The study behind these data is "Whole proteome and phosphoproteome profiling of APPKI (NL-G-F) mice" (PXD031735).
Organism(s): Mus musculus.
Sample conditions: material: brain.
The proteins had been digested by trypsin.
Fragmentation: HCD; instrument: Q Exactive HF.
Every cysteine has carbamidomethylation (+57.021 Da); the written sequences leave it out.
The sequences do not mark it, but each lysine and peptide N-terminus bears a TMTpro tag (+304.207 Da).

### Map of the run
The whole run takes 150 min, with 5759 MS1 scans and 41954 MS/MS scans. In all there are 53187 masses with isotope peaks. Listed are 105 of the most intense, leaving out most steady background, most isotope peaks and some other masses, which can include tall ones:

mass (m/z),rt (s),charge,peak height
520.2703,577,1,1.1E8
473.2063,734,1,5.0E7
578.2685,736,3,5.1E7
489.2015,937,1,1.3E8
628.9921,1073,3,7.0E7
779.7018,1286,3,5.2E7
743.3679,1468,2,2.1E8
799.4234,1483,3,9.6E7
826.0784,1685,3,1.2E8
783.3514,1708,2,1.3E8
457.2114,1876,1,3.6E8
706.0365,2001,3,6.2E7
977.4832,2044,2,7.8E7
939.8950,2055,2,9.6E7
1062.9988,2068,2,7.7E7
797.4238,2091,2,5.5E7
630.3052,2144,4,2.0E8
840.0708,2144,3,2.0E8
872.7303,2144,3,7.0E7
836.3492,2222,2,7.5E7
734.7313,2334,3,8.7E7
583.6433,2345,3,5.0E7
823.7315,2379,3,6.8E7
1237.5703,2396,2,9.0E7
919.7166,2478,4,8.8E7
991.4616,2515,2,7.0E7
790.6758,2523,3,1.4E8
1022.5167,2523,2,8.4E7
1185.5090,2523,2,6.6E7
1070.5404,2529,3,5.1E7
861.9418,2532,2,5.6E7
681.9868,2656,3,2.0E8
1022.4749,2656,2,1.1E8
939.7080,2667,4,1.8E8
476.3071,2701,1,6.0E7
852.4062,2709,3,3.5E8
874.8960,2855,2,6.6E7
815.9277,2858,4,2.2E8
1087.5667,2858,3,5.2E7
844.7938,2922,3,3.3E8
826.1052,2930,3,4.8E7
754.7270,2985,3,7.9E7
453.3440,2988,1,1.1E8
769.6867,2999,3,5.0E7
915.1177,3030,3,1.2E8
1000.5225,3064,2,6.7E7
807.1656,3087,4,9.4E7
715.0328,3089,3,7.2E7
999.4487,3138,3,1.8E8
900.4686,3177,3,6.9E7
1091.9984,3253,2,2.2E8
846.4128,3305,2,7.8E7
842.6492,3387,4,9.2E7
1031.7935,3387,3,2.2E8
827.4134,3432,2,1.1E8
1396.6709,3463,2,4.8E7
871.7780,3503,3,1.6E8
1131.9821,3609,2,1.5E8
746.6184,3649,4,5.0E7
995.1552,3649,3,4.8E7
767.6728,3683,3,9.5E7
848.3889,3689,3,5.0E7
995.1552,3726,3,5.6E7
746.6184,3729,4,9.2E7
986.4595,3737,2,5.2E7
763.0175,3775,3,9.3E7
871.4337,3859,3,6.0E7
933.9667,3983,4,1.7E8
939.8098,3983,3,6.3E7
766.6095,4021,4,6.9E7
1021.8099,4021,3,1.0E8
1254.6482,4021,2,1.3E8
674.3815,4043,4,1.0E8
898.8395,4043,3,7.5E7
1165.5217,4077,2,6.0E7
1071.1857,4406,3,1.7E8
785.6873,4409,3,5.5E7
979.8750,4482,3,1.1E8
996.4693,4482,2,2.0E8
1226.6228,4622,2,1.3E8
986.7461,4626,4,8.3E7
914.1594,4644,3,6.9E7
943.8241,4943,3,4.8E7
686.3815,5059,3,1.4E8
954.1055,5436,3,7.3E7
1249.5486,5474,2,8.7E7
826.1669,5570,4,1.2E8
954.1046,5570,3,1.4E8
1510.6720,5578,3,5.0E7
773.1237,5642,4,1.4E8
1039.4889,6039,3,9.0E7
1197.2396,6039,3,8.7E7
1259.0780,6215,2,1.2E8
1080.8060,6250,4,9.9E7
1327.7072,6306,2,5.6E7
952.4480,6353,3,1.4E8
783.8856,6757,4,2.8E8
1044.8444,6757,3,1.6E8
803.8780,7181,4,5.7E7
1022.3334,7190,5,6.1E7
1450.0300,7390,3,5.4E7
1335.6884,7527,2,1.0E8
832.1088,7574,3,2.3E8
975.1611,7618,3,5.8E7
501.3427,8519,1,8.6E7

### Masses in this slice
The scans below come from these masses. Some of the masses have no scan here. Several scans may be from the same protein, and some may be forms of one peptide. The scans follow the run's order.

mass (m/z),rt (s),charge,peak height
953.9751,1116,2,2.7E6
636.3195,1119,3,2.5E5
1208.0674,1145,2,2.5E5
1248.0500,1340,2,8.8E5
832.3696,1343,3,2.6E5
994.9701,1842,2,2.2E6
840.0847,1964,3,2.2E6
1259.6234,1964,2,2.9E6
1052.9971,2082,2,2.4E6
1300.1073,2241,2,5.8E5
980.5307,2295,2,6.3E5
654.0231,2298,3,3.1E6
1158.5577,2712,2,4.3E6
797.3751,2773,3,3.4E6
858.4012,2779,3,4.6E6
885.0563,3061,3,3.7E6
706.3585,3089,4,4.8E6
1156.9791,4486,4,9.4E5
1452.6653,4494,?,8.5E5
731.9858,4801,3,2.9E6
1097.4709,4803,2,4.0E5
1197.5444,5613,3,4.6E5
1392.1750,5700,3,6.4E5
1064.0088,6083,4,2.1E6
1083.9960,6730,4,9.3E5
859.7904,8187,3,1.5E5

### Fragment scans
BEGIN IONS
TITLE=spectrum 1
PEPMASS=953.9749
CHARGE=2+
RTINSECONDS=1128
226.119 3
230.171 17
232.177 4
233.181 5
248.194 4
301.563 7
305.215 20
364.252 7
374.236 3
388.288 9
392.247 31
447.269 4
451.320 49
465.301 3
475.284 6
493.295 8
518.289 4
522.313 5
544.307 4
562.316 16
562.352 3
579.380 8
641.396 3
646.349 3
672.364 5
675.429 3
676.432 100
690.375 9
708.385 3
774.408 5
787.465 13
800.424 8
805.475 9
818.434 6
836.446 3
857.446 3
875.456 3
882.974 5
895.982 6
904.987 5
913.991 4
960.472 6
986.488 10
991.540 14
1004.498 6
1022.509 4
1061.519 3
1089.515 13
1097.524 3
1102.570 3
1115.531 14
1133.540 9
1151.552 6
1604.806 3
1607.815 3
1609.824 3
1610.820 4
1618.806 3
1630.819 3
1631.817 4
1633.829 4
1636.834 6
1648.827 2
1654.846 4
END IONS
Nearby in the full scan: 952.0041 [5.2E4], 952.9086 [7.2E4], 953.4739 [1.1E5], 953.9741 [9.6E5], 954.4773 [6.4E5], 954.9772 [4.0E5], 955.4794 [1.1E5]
Fragment annotation: internal PQ (226.12), whole tag (305.22), a1 (364.25), b1 (392.25), y1 (451.32), a2 (465.30), b2-H2O (475.28), b2 (493.30), b3-H3PO4 (562.32), y2-NH3 (562.35), y2 (579.38), y3 (676.43), b4-H3PO4 (690.38), y4-H2O (787.47), y4 (805.48), b5-H3PO4 (818.43), b6-H3PO4 (875.46), p-H3PO4^2 (904.99), y6 (991.54), b7-H3PO4 (1004.50), y7-NH3 (1102.57), b8-H3PO4 (1133.54)
Likeliest peptide: STS(+79.97)QQGEEPQK
Estimated probability: 98%
Source protein: Synapsin-3 (Syn3, Q8JZP2)

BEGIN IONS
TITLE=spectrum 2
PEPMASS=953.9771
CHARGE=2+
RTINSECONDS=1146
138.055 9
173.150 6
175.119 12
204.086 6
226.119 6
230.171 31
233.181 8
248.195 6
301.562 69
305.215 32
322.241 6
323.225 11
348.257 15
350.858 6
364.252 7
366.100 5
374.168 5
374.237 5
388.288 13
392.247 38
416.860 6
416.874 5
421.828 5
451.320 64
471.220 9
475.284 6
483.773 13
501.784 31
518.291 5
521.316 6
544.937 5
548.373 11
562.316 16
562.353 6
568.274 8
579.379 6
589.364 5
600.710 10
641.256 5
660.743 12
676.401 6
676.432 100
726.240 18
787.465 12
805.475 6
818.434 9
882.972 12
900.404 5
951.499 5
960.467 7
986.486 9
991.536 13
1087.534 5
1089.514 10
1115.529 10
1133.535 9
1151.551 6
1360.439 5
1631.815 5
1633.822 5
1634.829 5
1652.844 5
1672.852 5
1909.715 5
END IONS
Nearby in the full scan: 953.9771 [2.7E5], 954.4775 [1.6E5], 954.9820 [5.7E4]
The same precursor as scan 1 and at about the same time. Recurring here: scan 1's b1, y1, y2, y3, y4 and y6.
Fragment annotation: whole tag (305.22), a1 (364.25), b1 (392.25), y1 (451.32), b2-H2O (475.28), b3-H3PO4 (562.32), y2-NH3 (562.35), y2 (579.38), y3 (676.43), y4-H2O (787.47), y4 (805.48), b5-H3PO4 (818.43), y6 (991.54), b8-H3PO4 (1133.54)
Likeliest peptide: STS(+79.97)QQGEEPQK
Estimated probability: 70%
Could also be: ST(+79.97)SQQGEEPQK (25%)
Same sequence; the site is what is uncertain.
Source protein: Synapsin-3 (Syn3, Q8JZP2)

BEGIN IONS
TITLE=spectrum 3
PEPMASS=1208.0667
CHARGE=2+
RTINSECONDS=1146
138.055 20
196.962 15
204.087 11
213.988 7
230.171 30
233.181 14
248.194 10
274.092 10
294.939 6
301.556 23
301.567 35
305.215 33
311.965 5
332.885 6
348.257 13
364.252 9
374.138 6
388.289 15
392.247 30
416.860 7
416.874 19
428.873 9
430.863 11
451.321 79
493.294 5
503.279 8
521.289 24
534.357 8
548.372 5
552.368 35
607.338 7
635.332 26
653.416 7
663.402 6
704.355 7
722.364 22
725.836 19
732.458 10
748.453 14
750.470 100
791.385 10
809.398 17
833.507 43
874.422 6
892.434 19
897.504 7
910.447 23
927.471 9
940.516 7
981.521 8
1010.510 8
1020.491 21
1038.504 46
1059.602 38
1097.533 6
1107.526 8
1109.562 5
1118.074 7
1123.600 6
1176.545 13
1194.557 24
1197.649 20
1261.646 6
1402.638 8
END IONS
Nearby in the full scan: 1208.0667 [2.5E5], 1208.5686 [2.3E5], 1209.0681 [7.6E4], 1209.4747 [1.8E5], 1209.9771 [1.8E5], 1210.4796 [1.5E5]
Fragment annotation: whole tag (305.22), a1 (364.25), internal PEM(+15.99) (374.14), b1 (392.25), y1 (451.32), a2 (493.29), b2-H2O (503.28), b2 (521.29), y2-H2O (534.36), y2 (552.37), a3 (607.34), b3 (635.33), y3 (653.42), b4-H2O (704.36), b4 (722.36), y4-H2O (732.46), y4 (750.47), b5-H2O (791.39), b5 (809.40), y5-CH4SO (833.51), b6-H2O (892.43), y5 (897.50), b6 (910.45), a7 (1010.51), b7-H2O (1020.49), b7 (1038.50), y7-CH4SO (1059.60), b8-H2O (1107.53), y7 (1123.60), b9-H3PO4 (1194.56)
Likeliest peptide: SENSSTQSS(+79.97)PEM(+15.99)PTTK
Estimated probability: 80%
Could also be: SENSSTQS(+79.97)SPEM(+15.99)PTTK (15%)
Same sequence; the site is what is uncertain.
Source protein: Rap1 GTPase-activating protein 1 (Rap1gap, A2ALS5)

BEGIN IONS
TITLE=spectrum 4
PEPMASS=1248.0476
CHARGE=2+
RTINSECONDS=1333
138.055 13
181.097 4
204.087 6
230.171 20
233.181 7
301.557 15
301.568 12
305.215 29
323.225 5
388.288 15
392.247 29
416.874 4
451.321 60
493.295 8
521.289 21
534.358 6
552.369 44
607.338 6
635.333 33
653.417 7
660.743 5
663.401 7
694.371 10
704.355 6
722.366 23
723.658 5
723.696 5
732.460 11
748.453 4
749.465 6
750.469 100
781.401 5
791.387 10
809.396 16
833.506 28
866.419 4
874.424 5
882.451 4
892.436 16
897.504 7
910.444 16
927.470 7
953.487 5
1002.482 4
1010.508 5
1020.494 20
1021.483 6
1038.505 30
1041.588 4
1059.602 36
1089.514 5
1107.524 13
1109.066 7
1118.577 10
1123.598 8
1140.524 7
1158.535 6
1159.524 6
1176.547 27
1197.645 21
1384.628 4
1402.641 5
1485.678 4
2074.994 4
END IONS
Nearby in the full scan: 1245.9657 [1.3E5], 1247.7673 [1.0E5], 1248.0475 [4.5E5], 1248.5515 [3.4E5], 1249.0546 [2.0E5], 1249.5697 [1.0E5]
Fragment annotation: whole tag (305.22), b1 (392.25), y1 (451.32), a2 (493.30), b2 (521.29), y2-H2O (534.36), y2 (552.37), a3 (607.34), b3 (635.33), y3 (653.42), a4 (694.37), b4-H2O (704.36), b4 (722.37), y4-H2O (732.46), y4 (750.47), a5 (781.40), b5-H2O (791.39), b5 (809.40), y5-CH4SO (833.51), a6 (882.45), b6-H2O (892.44), y5 (897.50), b6 (910.44), a7 (1010.51), b7-H2O (1020.49), b7-NH3 (1021.48), b7 (1038.51), y7-CH4SO (1059.60), b8-H3PO4 (1107.52), y7 (1123.60)
Likeliest peptide: SENSSTQS(+79.97)S(+79.97)PEM(+15.99)PTTK
Estimated probability: 99%
Source protein: Rap1 GTPase-activating protein 1 (Rap1gap, A2ALS5)

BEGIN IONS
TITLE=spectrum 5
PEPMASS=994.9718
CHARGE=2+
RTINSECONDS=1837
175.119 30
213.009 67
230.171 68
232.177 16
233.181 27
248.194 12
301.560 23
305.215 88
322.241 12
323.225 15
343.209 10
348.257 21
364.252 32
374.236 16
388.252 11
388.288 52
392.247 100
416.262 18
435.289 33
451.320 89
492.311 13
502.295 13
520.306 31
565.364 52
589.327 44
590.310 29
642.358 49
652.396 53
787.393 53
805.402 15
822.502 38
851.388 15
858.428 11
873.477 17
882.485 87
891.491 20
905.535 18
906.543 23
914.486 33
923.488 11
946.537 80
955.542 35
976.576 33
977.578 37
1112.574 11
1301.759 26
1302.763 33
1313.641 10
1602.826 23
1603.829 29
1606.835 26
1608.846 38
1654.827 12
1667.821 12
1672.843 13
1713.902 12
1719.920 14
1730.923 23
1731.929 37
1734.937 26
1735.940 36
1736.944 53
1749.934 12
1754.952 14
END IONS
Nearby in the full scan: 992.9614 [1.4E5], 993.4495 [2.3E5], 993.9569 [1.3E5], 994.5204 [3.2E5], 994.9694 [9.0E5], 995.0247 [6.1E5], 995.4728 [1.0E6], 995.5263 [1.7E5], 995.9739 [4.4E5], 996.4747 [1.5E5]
Fragment annotation: whole tag (305.22), a1 (364.25), b1 (392.25), y1 (451.32), a2 (492.31), b2-H2O (502.30), b2 (520.31), y2 (565.36), b3-H3PO4 (589.33), y3 (652.40), y5 (822.50), b5-H3PO4 (851.39), y6-CH4SO (905.54), y7-CH4SO (976.58), y7-CH4SO 13C (977.58)
Likeliest peptide: SQS(+79.97)M(+15.99)DAM(+15.99)GLSNK
Estimated probability: 99%
Source protein: Rap1 GTPase-activating protein 1 (Rap1gap, A2ALS5)

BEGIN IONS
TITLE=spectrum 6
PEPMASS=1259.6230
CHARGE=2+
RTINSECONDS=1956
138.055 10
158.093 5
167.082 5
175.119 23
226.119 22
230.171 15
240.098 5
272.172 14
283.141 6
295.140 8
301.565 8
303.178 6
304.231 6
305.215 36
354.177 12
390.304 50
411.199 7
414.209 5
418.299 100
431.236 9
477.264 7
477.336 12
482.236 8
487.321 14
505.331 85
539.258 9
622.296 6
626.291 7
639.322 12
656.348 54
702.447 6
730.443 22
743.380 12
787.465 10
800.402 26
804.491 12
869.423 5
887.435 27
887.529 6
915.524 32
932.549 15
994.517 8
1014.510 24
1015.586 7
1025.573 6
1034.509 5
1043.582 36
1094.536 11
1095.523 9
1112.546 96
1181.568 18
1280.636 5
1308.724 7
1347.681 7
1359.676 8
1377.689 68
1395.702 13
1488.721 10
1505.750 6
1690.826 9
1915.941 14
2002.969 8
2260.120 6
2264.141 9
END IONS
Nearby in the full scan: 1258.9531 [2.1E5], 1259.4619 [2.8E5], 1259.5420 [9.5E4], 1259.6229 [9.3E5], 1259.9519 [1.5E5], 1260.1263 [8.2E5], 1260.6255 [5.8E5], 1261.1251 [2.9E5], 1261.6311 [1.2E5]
Fragment annotation: y1-NH3 (158.09), y1 (175.12), internal PQ (226.12), internal PQG (283.14), y2 (303.18), whole tag (305.22), internal QQP (354.18), a1 (390.30), internal PQGQ (411.20), y3-NH3 (414.21), b1 (418.30), y3 (431.24), a2 (477.34), internal PQQQ (482.24), b2-H2O (487.32), b2 (505.33), internal PQGQQ (539.26), y5-NH3 (639.32), y5 (656.35), a4 (702.45), b4 (730.44), y6 (743.38), b5 (787.47), y7 (800.40), y8-H2O (869.42), y8 (887.44), a6 (887.53), b6 (915.52), a7 (1015.59), b7-H2O (1025.57), b7 (1043.58), y10-H2O (1094.54), y10-NH3 (1095.52), y10 (1112.55), y11-H3PO4 (1181.57), y12-H3PO4 (1280.64), b10-H3PO4 (1308.72), y13-H3PO4 (1377.69), y14-H3PO4 (1505.75), y16-H3PO4 (1690.83), y18-H3PO4 (1915.94), y19-H3PO4 (2002.97)
Likeliest peptide: LSPQGQQPVS(+79.97)PQSGSPQQQR
Estimated probability: 99%
Source protein: Synapsin-3 (Syn3, Q8JZP2)

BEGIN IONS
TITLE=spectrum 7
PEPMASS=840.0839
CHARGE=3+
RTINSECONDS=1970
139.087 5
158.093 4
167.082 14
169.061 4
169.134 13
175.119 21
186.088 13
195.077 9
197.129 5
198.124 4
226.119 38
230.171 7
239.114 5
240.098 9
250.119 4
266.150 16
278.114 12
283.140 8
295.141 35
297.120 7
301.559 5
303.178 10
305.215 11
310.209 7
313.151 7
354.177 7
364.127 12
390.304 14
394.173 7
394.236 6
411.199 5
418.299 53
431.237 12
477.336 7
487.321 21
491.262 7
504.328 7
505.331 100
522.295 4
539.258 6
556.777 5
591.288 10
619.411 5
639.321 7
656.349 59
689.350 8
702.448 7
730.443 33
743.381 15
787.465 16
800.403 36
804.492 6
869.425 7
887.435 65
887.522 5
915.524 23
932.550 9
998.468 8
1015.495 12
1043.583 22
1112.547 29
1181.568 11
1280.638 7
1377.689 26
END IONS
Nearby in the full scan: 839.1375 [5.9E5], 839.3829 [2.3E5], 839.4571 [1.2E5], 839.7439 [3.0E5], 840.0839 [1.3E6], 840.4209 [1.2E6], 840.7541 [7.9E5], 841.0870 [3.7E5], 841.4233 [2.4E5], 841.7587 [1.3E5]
The same neutral mass as scan 6, in a different charge state and at about the same time. Recurring here: scan 6's y1, y2, y3, y5, y6, y7, y8 and y10.
Fragment annotation: y1-NH3 (158.09), internal PV-CO (169.13), y1 (175.12), internal QG (186.09), internal PV (197.13), internal PQ-CO (198.12), internal PQ (226.12), internal PQG (283.14), internal SPQ-H2O (295.14), y2 (303.18), whole tag (305.22), internal SPQ (313.15), internal QQP (354.18), internal PVS(+79.97) (364.13), a1 (390.30), internal PQGQ (411.20), b1 (418.30), y3 (431.24), a2 (477.34), b2-H2O (487.32), b2 (505.33), internal PQGQQ (539.26), y10^2 (556.78), y11-H3PO4^2 (591.29), y5-NH3 (639.32), y5 (656.35), y13-H3PO4^2 (689.35), a4 (702.45), b4 (730.44), y6 (743.38), b5 (787.47), y7 (800.40), y8-H2O (869.43), y8 (887.44), b6 (915.52), y9-NH3 (998.47), y9 (1015.50), b7 (1043.58), y10 (1112.55), y11-H3PO4 (1181.57), y12-H3PO4 (1280.64), y13-H3PO4 (1377.69)
Likeliest peptide: LSPQGQQPVS(+79.97)PQSGSPQQQR
Estimated probability: 99%
Source protein: Synapsin-3 (Syn3, Q8JZP2)

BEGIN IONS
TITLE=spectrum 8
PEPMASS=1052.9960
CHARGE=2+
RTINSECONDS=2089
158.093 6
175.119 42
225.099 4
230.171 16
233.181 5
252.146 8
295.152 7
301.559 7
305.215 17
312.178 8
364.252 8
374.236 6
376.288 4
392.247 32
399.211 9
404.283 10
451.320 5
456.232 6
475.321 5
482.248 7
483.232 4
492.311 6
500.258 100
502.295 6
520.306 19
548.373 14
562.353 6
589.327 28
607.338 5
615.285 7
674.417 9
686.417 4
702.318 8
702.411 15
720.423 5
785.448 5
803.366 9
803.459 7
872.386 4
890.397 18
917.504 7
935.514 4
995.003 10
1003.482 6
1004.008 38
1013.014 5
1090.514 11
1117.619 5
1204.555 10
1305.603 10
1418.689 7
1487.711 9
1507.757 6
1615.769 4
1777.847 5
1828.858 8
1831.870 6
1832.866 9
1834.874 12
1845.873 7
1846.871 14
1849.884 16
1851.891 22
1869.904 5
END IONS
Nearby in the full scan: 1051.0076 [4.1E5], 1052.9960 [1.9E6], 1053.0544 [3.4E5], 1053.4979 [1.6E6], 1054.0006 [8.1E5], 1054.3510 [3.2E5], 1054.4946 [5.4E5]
Fragment annotation: y1-NH3 (158.09), y1 (175.12), internal SH (225.10), y2-NH3 (295.15), whole tag (305.22), y2 (312.18), a1 (364.25), b1 (392.25), y3 (399.21), y4-H2O (482.25), y4-NH3 (483.23), a2 (492.31), y4 (500.26), b2-H2O (502.30), b2 (520.31), b3-H3PO4 (589.33), y5 (615.29), y6 (702.32), b4-H3PO4 (702.41), y7 (803.37), b5-H3PO4 (803.46), y8-H2O (872.39), y8 (890.40), b6-H3PO4 (917.50), y9 (1003.48), p-H3PO4^2 (1004.01), y10 (1090.51), b8-H3PO4 (1117.62), y11 (1204.56), y12 (1305.60), y13 (1418.69), y14-H3PO4 (1487.71), b12-H3PO4 (1507.76), y15-H3PO4 (1615.77)
Likeliest peptide: SQS(+79.97)LTNSLSTSDTSHR
Estimated probability: 50%
Could also be: SQSLT(+79.97)NSLSTSDTSHR (45%)
Same sequence; the site is what is uncertain.
Source protein: Synapsin-3 (Syn3, Q8JZP2)

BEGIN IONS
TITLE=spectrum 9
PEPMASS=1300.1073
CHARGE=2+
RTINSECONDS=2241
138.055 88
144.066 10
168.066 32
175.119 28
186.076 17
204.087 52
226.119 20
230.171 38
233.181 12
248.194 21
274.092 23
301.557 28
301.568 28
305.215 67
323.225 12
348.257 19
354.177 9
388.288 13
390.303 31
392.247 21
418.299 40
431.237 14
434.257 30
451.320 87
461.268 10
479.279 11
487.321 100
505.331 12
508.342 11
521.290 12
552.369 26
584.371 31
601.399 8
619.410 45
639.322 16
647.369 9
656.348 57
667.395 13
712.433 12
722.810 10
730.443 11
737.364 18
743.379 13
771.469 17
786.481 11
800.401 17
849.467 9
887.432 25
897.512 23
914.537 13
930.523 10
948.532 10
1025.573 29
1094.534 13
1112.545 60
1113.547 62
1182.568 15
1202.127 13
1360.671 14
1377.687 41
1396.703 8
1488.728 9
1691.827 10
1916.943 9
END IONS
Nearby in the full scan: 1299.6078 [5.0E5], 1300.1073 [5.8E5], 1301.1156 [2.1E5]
Fragment annotation: y1 (175.12), whole tag (305.22), internal QQP (354.18), a1 (390.30), b1 (418.30), y3 (431.24), b2-H3PO4 (487.32), b3-H3PO4 (584.37), y5-NH3 (639.32), y5 (656.35), b4-H3PO4 (712.43), y6 (743.38), y7 (800.40), y8 (887.43), b6-H3PO4 (897.51), b7-H3PO4 (1025.57), y10-H2O (1094.53), y10 (1112.55), y10 13C (1113.55), y13-H3PO4 (1377.69)
Likeliest peptide: LS(+79.97)PQGQQPVS(+79.97)PQSGSPQQQR via the M+1 peak
Estimated probability: 99%
Source protein: Synapsin-3 (Syn3, Q8JZP2)

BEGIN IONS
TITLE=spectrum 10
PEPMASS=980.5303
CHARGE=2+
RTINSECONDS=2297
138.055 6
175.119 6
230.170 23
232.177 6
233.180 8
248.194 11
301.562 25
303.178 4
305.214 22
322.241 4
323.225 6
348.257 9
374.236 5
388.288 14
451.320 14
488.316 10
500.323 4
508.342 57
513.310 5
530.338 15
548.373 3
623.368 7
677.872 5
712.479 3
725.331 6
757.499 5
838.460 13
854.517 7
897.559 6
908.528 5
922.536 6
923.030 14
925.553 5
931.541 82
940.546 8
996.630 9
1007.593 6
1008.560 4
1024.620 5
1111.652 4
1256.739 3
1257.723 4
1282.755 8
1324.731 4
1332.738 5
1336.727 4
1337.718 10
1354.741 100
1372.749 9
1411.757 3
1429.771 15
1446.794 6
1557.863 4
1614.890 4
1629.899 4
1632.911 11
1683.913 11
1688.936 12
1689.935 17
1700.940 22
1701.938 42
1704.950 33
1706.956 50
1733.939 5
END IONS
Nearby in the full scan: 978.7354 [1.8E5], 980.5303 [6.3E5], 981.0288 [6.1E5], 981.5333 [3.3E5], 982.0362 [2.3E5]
Fragment annotation: whole tag (305.21), y1 (451.32), y2 (508.34), b2-H3PO4 (530.34), y3 (623.37), b10-H3PO4^2 (677.87), b4 (838.46), b5-H3PO4 (854.52), b6-H3PO4 (925.55), p-H3PO4^2 (931.54), y7 (1008.56), b7-H3PO4 (1024.62), b8-H3PO4 (1111.65), y10 (1332.74), b10-H3PO4 (1354.74), b11-H3PO4 (1411.76)
Likeliest peptide: S(+79.97)RPLNAVSQDGK
Estimated probability: 99%
Source protein: Y-box-binding protein 3 (Ybx3, Q9JKB3)

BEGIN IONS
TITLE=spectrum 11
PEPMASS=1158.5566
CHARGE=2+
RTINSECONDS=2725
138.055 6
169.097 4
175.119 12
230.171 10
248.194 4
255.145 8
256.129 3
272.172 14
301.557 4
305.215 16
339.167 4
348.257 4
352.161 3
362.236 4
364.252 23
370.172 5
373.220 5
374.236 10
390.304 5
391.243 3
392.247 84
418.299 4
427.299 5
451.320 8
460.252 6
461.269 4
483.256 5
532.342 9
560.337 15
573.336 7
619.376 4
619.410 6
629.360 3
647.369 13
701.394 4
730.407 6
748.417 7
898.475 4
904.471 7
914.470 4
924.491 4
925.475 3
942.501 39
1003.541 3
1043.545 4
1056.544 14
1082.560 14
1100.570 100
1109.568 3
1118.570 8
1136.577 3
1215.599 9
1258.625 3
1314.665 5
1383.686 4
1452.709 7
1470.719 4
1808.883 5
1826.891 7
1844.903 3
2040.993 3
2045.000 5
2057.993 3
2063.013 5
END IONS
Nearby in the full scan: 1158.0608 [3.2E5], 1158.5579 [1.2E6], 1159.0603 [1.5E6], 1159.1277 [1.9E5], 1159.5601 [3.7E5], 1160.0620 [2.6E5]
Fragment annotation: internal PA (169.10), y1 (175.12), y2-NH3 (255.15), internal PAS (256.13), y2 (272.17), whole tag (305.22), a1 (364.25), internal PGSQ (370.17), y3 (373.22), b1 (392.25), y4 (460.25), internal PGSQL (483.26), a3 (532.34), b3 (560.34), y5 (573.34), a4 (619.38), b4-H2O (629.36), b4 (647.37), y6 (701.39), b5-H2O (730.41), b5 (748.42), b7-H3PO4 (904.47), y9-H2O (924.49), y9-NH3 (925.48), y9 (942.50), b8-H3PO4 (1003.54), y10 (1043.55), y11-H2O (1082.56), y11 (1100.57), p-H3PO4^2 (1109.57), b9-H3PO4 (1118.57), y12 (1215.60), y13 (1314.67), y14-H3PO4 (1383.69), y15-H3PO4 (1470.72), y19-H3PO4 (1826.89)
Likeliest peptide: SPASTSS(+79.97)VN(+0.98)GTPGSQLSTPR
Estimated probability: 90%
Source protein: Serine/threonine-protein kinase DCLK1 (Dclk1, Q9JLM8)

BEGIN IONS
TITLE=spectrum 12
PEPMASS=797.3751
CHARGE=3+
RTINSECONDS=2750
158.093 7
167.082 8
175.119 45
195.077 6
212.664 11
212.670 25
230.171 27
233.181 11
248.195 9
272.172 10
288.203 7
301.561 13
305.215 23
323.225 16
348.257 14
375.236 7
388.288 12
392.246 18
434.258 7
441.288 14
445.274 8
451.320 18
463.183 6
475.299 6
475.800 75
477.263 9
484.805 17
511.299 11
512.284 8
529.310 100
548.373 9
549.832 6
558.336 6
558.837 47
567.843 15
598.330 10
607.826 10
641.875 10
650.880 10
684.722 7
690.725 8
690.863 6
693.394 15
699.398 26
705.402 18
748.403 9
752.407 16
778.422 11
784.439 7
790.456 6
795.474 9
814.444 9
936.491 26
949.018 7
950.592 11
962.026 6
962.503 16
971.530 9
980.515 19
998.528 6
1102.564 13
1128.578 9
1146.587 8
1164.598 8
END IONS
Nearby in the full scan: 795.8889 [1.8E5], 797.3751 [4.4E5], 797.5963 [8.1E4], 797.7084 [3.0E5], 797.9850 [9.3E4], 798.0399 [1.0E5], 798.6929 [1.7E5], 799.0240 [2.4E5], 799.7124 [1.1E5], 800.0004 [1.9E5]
Fragment annotation: y1-NH3 (158.09), y1 (175.12), y2 (288.20), whole tag (305.22), y3 (375.24), b1 (392.25), b3^2 (441.29), b4-H3PO4^2 (475.80), y5-H2O (511.30), y5-NH3 (512.28), y5 (529.31), y6-H2O (598.33), b6-H3PO4^2 (607.83), y8 (814.44), b4-H3PO4 (950.59), y10-H3PO4 (980.52)
Likeliest peptide: SGKS(+79.97)PS(+79.97)PS(+79.97)PTSPGSLR
Estimated probability: 55%
Could also be: SGKS(+79.97)PS(+79.97)PSPTS(+79.97)PGSLR (35%)
Same sequence; the site is what is uncertain.
Source protein: Serine/threonine-protein kinase DCLK1 (Dclk1, Q9JLM8)

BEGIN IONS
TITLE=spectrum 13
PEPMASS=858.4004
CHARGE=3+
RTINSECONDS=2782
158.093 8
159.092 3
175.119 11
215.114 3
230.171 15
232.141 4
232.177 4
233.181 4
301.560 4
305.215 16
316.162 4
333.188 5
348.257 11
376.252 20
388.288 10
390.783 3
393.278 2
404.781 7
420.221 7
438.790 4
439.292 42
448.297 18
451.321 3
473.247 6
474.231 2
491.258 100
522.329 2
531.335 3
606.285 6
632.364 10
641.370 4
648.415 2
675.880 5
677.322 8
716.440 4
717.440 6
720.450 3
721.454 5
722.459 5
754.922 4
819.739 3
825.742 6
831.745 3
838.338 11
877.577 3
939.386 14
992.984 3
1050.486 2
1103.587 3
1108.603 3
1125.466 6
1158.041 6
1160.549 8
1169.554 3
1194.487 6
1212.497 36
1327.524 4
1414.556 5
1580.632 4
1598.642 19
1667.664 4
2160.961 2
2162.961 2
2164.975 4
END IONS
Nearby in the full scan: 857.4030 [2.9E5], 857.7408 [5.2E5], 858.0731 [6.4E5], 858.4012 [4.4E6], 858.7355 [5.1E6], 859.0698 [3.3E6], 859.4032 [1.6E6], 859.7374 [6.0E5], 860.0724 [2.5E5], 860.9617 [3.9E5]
Fragment annotation: y1-NH3 (158.09), immonium W (159.09), y1 (175.12), y2-NH3 (215.11), y2 (232.14), whole tag (305.22), y3-NH3 (316.16), y3 (333.19), a1 (348.26), b1 (376.25), b2^2 (404.78), y4 (420.22), b3-H3PO4^2 (439.29), y5-H2O (473.25), y5-NH3 (474.23), y5 (491.26), b5-H3PO4^2 (531.34), y6 (606.29), b7-H3PO4^2 (632.36), b8-H3PO4^2 (675.88), y7 (677.32), b3-H3PO4 (877.58), y11-NH3 (1194.49), y15-NH3 (1580.63)
Likeliest peptide: AKS(+79.97)PSSDSWTCADASTGR via the M+1 peak
Estimated probability: 75%
Could also be: AKSPS(+79.97)SDSWTCADASTGR via the M+1 peak (10%)
Same sequence; the site is what is uncertain.
Source protein: ADP-ribosylation factor GTPase-activating protein 1 (Arfgap1, Q9EPJ9)

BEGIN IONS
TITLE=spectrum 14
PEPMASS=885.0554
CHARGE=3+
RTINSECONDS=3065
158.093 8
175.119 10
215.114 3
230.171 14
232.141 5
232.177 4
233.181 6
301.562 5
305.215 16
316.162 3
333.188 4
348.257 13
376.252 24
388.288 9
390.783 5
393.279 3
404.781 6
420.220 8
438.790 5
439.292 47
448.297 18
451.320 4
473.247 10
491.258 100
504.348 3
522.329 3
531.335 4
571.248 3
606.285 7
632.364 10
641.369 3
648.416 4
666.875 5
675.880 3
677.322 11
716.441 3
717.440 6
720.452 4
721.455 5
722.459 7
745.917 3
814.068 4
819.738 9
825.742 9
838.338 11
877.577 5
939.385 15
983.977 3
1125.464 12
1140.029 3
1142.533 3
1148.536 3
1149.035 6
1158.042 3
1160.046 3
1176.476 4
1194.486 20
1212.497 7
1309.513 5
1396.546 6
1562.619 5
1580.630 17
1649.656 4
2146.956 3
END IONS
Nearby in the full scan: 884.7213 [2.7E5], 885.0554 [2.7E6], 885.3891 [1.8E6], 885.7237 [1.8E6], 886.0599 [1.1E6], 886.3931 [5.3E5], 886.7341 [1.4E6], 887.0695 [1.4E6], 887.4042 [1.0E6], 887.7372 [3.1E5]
Fragment annotation: y1-NH3 (158.09), y1 (175.12), y2-NH3 (215.11), y2 (232.14), whole tag (305.22), y3-NH3 (316.16), y3 (333.19), a1 (348.26), b1 (376.25), b2^2 (404.78), y4 (420.22), b3-H3PO4^2 (439.29), y5-H2O (473.25), y5 (491.26), b5-H3PO4^2 (531.34), y6 (606.29), b7-H3PO4^2 (632.36), b8-H3PO4^2 (675.88), y7 (677.32), b3-H3PO4 (877.58)
Likeliest peptide: AKS(+79.97)PSSDSWT(+79.97)CADASTGR via the M+1 peak
Estimated probability: 70%
Could also be: AKSPS(+79.97)SDSWT(+79.97)CADASTGR via the M+1 peak (10%); AKS(+79.97)PSSDS(+79.97)WTCADASTGR via the M+1 peak (5%)
Same sequence; the site is what is uncertain.
Source protein: ADP-ribosylation factor GTPase-activating protein 1 (Arfgap1, Q9EPJ9)

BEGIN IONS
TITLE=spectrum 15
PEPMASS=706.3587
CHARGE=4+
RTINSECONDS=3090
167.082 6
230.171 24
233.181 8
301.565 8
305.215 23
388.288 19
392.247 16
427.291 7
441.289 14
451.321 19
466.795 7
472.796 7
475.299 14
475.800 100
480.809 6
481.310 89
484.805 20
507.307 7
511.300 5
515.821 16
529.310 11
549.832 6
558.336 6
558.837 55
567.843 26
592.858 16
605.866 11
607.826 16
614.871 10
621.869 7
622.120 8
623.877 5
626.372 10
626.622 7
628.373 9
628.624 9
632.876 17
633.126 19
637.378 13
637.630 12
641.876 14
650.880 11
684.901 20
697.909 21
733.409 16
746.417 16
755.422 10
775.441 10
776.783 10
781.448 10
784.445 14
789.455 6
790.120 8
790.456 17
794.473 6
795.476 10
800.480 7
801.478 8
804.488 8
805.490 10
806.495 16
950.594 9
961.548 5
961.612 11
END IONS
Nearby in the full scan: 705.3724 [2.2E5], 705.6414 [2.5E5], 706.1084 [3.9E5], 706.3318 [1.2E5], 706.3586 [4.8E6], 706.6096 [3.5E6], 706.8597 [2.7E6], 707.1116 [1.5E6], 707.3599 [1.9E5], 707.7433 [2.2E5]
Fragment annotation: whole tag (305.22), b1 (392.25), b3^2 (441.29), y1 (451.32), y6-NH3^2 (472.80), b4-H3PO4^2 (475.80), y6^2 (481.31), internal PGSLR (511.30), y7-H3PO4^2 (515.82), b6-H3PO4^2 (607.83), y9-H3PO4^2 (614.87), b4-H3PO4 (950.59), y6 (961.61)
Likeliest peptide: SGKS(+79.97)PS(+79.97)PSPTS(+79.97)PGSLRK
Estimated probability: 30%
Could also be: SGKS(+79.97)PSPS(+79.97)PTS(+79.97)PGSLRK (30%); SGKSPS(+79.97)PS(+79.97)PTS(+79.97)PGSLRK (15%); SGKS(+79.97)PS(+79.97)PS(+79.97)PTSPGSLRK (5%)
Same sequence; the site is what is uncertain.
Source protein: Serine/threonine-protein kinase DCLK1 (Dclk1, Q9JLM8)

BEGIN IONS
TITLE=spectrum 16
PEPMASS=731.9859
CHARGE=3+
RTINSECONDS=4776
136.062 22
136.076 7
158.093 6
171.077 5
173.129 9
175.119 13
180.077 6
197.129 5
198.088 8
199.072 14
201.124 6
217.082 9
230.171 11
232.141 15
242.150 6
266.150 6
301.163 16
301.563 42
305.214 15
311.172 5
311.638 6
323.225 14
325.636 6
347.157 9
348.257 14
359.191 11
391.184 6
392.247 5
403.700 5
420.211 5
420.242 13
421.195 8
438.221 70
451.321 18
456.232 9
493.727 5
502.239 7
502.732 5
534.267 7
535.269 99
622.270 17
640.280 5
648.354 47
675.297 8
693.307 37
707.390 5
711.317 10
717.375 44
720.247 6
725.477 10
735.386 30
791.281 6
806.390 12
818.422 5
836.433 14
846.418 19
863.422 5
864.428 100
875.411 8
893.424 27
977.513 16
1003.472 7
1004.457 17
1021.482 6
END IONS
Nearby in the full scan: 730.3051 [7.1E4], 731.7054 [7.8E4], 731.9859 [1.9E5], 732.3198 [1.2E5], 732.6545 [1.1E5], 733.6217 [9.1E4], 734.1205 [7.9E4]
Fragment annotation: y1-NH3 (158.09), internal IS-CO (173.13), y1 (175.12), internal SE-H2O (199.07), internal IS (201.12), internal SE (217.08), y2 (232.14), internal IQ (242.15), y3-H3PO4 (301.16), whole tag (305.21), a1 (392.25), b1 (420.24), y4-H3PO4 (438.22), b2 (535.27), y6-H3PO4 (640.28), b3 (648.35), a4 (707.39), y7-H3PO4 (711.32), b4-H2O (717.38), y6-H2O (720.25), b4 (735.39), y7-H2O (791.28), a5 (836.43), b5-H2O (846.42), b5 (864.43), b6 (977.51)
Likeliest peptide: DDISEIQS(+79.97)LASDHS(+79.97)GR
Estimated probability: 85%
Could also be: DDISEIQSLAS(+79.97)DHS(+79.97)GR (10%)
Same sequence; the site is what is uncertain.
Source protein: Tight junction protein 1 (Tjp1, P39447)

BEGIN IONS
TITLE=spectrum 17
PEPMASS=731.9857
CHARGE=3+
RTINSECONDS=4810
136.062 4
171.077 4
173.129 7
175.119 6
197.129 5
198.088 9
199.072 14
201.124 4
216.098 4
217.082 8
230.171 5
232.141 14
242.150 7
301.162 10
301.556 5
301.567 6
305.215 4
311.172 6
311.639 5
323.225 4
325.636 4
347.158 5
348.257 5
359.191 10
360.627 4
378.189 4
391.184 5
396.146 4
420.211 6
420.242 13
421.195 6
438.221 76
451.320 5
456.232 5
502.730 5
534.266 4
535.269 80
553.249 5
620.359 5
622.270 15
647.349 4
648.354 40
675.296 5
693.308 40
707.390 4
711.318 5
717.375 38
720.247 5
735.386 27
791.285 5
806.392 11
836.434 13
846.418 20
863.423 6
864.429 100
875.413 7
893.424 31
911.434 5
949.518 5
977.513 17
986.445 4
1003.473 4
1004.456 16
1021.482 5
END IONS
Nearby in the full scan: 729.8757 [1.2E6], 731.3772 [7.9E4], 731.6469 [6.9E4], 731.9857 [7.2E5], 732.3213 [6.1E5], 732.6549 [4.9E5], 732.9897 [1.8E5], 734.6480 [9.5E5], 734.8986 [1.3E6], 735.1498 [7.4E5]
Same precursor as scan 16. A modification may sit on another residue here, which would move the fragments between the two sites. Shared peaks include scan 16's b1, b2, b3, b4, b5, b6, y1 and y2.
Fragment annotation: internal IS-CO (173.13), y1 (175.12), internal QS-H2O (198.09), internal SE-H2O (199.07), internal IS (201.12), internal QS (216.10), internal SE (217.08), y2 (232.14), internal IQ (242.15), y3-H3PO4 (301.16), whole tag (305.22), y6-H3PO4^2 (360.63), y7-H3PO4^2 (396.15), b1 (420.24), y4-H3PO4 (438.22), b2 (535.27), y5-H3PO4 (553.25), a3 (620.36), b3 (648.35), a4 (707.39), b4-H2O (717.38), y6-H3PO4 (720.25), b4 (735.39), y7-H3PO4 (791.29), a5 (836.43), b5-H2O (846.42), b5 (864.43), a6 (949.52), b6 (977.51)
Likeliest peptide: DDISEIQSLAS(+79.97)DHS(+79.97)GR
Estimated probability: 95%
Source protein: Tight junction protein 1 (Tjp1, P39447)

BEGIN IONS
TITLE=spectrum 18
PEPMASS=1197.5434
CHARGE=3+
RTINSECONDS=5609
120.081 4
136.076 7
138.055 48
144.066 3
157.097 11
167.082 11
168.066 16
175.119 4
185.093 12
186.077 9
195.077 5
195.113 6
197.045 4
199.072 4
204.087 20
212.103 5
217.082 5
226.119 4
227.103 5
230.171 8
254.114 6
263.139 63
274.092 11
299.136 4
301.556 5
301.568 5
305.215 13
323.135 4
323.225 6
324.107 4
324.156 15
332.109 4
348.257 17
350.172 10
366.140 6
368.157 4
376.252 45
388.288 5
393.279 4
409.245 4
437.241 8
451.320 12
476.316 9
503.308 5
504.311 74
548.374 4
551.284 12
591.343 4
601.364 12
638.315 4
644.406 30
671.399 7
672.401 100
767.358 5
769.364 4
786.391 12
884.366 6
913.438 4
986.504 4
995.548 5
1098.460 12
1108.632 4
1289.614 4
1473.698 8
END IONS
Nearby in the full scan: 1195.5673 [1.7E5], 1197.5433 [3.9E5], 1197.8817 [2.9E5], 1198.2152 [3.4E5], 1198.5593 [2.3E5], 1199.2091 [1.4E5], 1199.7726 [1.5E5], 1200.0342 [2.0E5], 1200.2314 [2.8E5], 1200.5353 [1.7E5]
Fragment annotation: immonium F (120.08), immonium Y (136.08), internal SP-CO (157.10), internal SP-H2O (167.08), internal SP (185.09), internal PP (195.11), internal SE-H2O (199.07), internal PN (212.10), internal SE (217.08), internal QP (226.12), internal PE (227.10), y2 (263.14), internal PNS (299.14), whole tag (305.22), internal RS(+79.97) (324.11), internal PPE (324.16), internal SED (332.11), a1 (348.26), y3 (350.17), b1 (376.25), internal PPEL (437.24), a2 (476.32), b2 (504.31), internal PPELN (551.28), b3 (601.36), internal PPELNS (638.32), a4 (644.41), b4 (672.40), y7-H3PO4 (786.39), y7 (884.37), y9-H3PO4 (986.50), b7 (995.55), b8 (1108.63), y12-H3PO4 (1289.61), y14-H3PO4 (1473.70)
Likeliest peptide: AQPAPPELNSESEDYSPSSSETVRS(+79.97)PNSPF
Estimated probability: 80%
Could also be: AQPAPPELNSESEDYSPSSSETVRSPNS(+79.97)PF (10%)
Same sequence; the site is what is uncertain.
Source protein: Serine/threonine-protein kinase DCLK1 (Dclk1, Q9JLM8)

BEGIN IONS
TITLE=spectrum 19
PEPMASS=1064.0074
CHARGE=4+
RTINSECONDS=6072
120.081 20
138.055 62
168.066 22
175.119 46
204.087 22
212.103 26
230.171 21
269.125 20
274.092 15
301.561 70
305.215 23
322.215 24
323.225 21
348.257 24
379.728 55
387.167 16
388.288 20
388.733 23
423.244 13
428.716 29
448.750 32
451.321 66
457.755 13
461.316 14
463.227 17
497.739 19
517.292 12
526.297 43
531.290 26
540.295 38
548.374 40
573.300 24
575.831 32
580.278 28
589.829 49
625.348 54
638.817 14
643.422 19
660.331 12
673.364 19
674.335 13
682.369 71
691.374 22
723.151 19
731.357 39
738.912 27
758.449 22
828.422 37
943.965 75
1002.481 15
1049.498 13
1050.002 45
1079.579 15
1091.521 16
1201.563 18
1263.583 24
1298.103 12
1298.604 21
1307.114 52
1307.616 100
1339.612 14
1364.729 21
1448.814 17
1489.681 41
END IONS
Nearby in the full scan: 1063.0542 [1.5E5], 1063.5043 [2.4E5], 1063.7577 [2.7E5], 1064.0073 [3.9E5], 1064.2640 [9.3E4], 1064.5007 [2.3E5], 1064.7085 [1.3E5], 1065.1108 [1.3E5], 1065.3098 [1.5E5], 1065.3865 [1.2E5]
Fragment annotation: immonium F (120.08), y1 (175.12), internal PN (212.10), internal PNG (269.13), whole tag (305.22), b3-H3PO4^2 (322.22), b4-H3PO4^2 (379.73), b5-H3PO4^2 (423.24), b4^2 (428.72), b1 (461.32), b5-H2O^2 (463.23), b7-H3PO4^2 (540.30), y5 (573.30), b7-H2O^2 (580.28), b8-H3PO4^2 (589.83), b9-H3PO4^2 (625.35), b8^2 (638.82), b3-H3PO4 (643.42), y6 (660.33), b9^2 (674.34), b10-H3PO4^2 (682.37), b11-H3PO4^2 (738.91), b4-H3PO4 (758.45), y8 (828.42), y18^2 (943.97), y10 (1002.48), y20^2 (1050.00), b7-H3PO4 (1079.58), y13 (1263.58), y15 (1489.68)
Likeliest peptide: RLS(+79.97)DSSFVANLPNGYM(+15.99)PDLQRPESSSSSPASPATER via the M+2 peak
Estimated probability: 95%
Source protein: Synapsin-3 (Syn3, Q8JZP2)

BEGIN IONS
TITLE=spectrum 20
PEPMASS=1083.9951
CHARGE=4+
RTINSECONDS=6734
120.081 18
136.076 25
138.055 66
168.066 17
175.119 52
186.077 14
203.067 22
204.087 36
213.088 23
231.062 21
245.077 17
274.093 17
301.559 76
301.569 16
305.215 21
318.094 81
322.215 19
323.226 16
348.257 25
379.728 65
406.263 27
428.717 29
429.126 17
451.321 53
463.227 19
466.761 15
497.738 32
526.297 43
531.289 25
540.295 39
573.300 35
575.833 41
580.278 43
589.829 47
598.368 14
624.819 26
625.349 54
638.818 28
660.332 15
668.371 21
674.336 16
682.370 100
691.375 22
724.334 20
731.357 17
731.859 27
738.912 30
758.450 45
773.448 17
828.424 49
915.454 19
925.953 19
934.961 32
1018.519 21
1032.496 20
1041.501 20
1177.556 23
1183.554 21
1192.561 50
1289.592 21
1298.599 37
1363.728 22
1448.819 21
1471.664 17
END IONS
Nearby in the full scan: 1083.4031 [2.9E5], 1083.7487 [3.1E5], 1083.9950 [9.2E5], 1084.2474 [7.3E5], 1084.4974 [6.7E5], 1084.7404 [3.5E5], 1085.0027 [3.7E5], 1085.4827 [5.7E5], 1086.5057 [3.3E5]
Fragment annotation: immonium F (120.08), immonium Y (136.08), y1 (175.12), internal DS (203.07), internal PD (213.09), whole tag (305.22), b3-H3PO4^2 (322.22), b4-H3PO4^2 (379.73), b4^2 (428.72), b5-H2O^2 (463.23), b6-H3PO4^2 (466.76), b7-H3PO4^2 (540.30), y5 (573.30), b7-H2O^2 (580.28), b8-H3PO4^2 (589.83), b9-H3PO4^2 (625.35), b8^2 (638.82), y6 (660.33), b9^2 (674.34), b10-H3PO4^2 (682.37), b11-H3PO4^2 (738.91), b4-H3PO4 (758.45), y8 (828.42), y9 (915.45), y18-H3PO4^2 (934.96), b7 (1177.56), b10-H3PO4 (1363.73), y15-H3PO4 (1471.66)
Likeliest peptide: RLS(+79.97)DSSFVANLPNGYM(+15.99)PDLQRPESSSS(+79.97)SPASPATER via the M+2 peak
Estimated probability: 25%
Could also be: RLS(+79.97)DSSFVANLPNGYM(+15.99)PDLQRPESSS(+79.97)SSPASPATER via the M+2 peak (15%); RLS(+79.97)DSSFVANLPNGYM(+15.99)PDLQRPESS(+79.97)SSSPASPATER via the M+2 peak (15%); RLS(+79.97)DSSFVANLPNGYM(+15.99)PDLQRPES(+79.97)SSSSPASPATER via the M+2 peak (15%)
Same sequence; the site is what is uncertain.
Source protein: Synapsin-3 (Syn3, Q8JZP2), if the peptide is right

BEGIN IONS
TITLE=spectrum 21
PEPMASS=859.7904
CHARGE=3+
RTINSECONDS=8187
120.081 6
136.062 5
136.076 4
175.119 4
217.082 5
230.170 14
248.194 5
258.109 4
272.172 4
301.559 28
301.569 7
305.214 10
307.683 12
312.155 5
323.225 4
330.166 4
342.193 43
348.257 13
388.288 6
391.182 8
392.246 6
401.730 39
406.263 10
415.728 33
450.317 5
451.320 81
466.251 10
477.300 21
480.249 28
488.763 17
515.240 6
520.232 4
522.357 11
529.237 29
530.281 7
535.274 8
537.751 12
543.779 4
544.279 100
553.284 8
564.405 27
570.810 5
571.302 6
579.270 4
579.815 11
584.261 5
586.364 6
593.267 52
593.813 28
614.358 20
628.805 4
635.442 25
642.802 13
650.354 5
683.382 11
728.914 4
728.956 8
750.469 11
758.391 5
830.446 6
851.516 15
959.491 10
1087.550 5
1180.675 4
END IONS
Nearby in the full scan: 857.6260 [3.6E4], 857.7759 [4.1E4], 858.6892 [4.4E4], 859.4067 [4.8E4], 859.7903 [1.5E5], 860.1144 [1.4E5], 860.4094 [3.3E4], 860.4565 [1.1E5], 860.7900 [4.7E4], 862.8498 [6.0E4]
Fragment annotation: immonium F (120.08), internal TD (217.08), internal EQ (258.11), whole tag (305.21), b3^2 (307.68), internal LTD-H2O (312.16), internal LTD (330.17), b4-H3PO4^2 (342.19), b4^2 (391.18), b1 (406.26), b5-H3PO4^2 (415.73), y1 (451.32), b2 (477.30), b6-H3PO4^2 (480.25), b6-H2O^2 (520.23), b6^2 (529.24), b7-H3PO4^2 (544.28), y2 (564.41), b7-H2O^2 (584.26), a3 (586.36), b7^2 (593.27), b8-H3PO4^2 (593.81), b3 (614.36), y3 (635.44), b8^2 (642.80), b9-H3PO4^2 (650.35), b4-H3PO4 (683.38), y4 (750.47), b11-H3PO4^2 (758.39), b5-H3PO4 (830.45), y5 (851.52), b6-H3PO4 (959.49), b7-H3PO4 (1087.55), y8 (1180.68)
Likeliest peptide: TAHS(+79.97)FEQVLTDITDAIK
Estimated probability: 99%
Source protein: Serine/threonine-protein kinase DCLK1 (Dclk1, Q9JLM8)

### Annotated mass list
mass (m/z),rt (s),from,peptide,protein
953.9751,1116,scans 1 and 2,STS(+79.97)QQGEEPQK,Syn3
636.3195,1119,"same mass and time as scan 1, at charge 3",STS(+79.97)QQGEEPQK,Syn3
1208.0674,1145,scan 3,SENSSTQSS(+79.97)PEM(+15.99)PTTK (site uncertain),Rap1gap
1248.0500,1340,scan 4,SENSSTQS(+79.97)S(+79.97)PEM(+15.99)PTTK,Rap1gap
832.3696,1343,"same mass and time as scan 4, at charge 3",SENSSTQS(+79.97)S(+79.97)PEM(+15.99)PTTK,Rap1gap
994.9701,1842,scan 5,SQS(+79.97)M(+15.99)DAM(+15.99)GLSNK,Rap1gap
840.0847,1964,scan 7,LSPQGQQPVS(+79.97)PQSGSPQQQR,Syn3
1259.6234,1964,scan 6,LSPQGQQPVS(+79.97)PQSGSPQQQR,Syn3
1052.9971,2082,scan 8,SQS(+79.97)LTNSLSTSDTSHR (site uncertain),Syn3
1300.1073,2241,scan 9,LS(+79.97)PQGQQPVS(+79.97)PQSGSPQQQR via the M+1 peak,Syn3
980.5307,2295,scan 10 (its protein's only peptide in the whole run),S(+79.97)RPLNAVSQDGK,Ybx3 (rests on one peptide)
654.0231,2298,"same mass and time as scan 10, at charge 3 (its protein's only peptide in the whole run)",S(+79.97)RPLNAVSQDGK,Ybx3 (rests on one peptide)
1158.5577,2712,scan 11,SPASTSS(+79.97)VN(+0.98)GTPGSQLSTPR,Dclk1
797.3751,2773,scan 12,SGKS(+79.97)PS(+79.97)PS(+79.97)PTSPGSLR (site uncertain),Dclk1
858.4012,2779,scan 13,AKS(+79.97)PSSDSWTCADASTGR via the M+1 peak (site uncertain),Arfgap1
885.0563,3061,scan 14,AKS(+79.97)PSSDSWT(+79.97)CADASTGR via the M+1 peak (site uncertain),Arfgap1
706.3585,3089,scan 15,SGKS(+79.97)PS(+79.97)PSPTS(+79.97)PGSLRK (site uncertain),Dclk1
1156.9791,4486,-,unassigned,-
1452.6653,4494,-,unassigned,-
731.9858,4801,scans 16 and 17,DDISEIQSLAS(+79.97)DHS(+79.97)GR,Tjp1
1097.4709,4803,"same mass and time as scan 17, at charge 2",DDISEIQSLAS(+79.97)DHS(+79.97)GR,Tjp1
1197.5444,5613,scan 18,AQPAPPELNSESEDYSPSSSETVRS(+79.97)PNSPF (site uncertain),Dclk1
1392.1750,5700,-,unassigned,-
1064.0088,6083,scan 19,RLS(+79.97)DSSFVANLPNGYM(+15.99)PDLQRPESSSSSPASPATER via the M+2 peak,Syn3
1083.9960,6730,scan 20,RLS(+79.97)DSSFVANLPNGYM(+15.99)PDLQRPESSSS(+79.97)SPASPATER via the M+2 peak (only a guess),"Syn3, if the peptide is right"
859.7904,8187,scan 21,TAHS(+79.97)FEQVLTDITDAIK,Dclk1

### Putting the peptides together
- Scans 1, 2, 6, 7, 8, 9 and 19: 4 peptides of Synapsin-3 (Syn3, Q8JZP2). These scans cover residues 7-42, 460-479, 517-527 and 538-553 of its 579 residues. Scan 20 may belong here too.
- Scans 3, 4 and 5: 2 peptides of Rap1 GTPase-activating protein 1 (Rap1gap, A2ALS5). These scans cover residues 439-450 and 534-549 of its 663 residues.
- Scans 11, 12, 15, 18 and 21: 5 peptides of Serine/threonine-protein kinase DCLK1 (Dclk1, Q9JLM8). These scans cover residues 209-225, 307-343 and 727-756 of its 756 residues.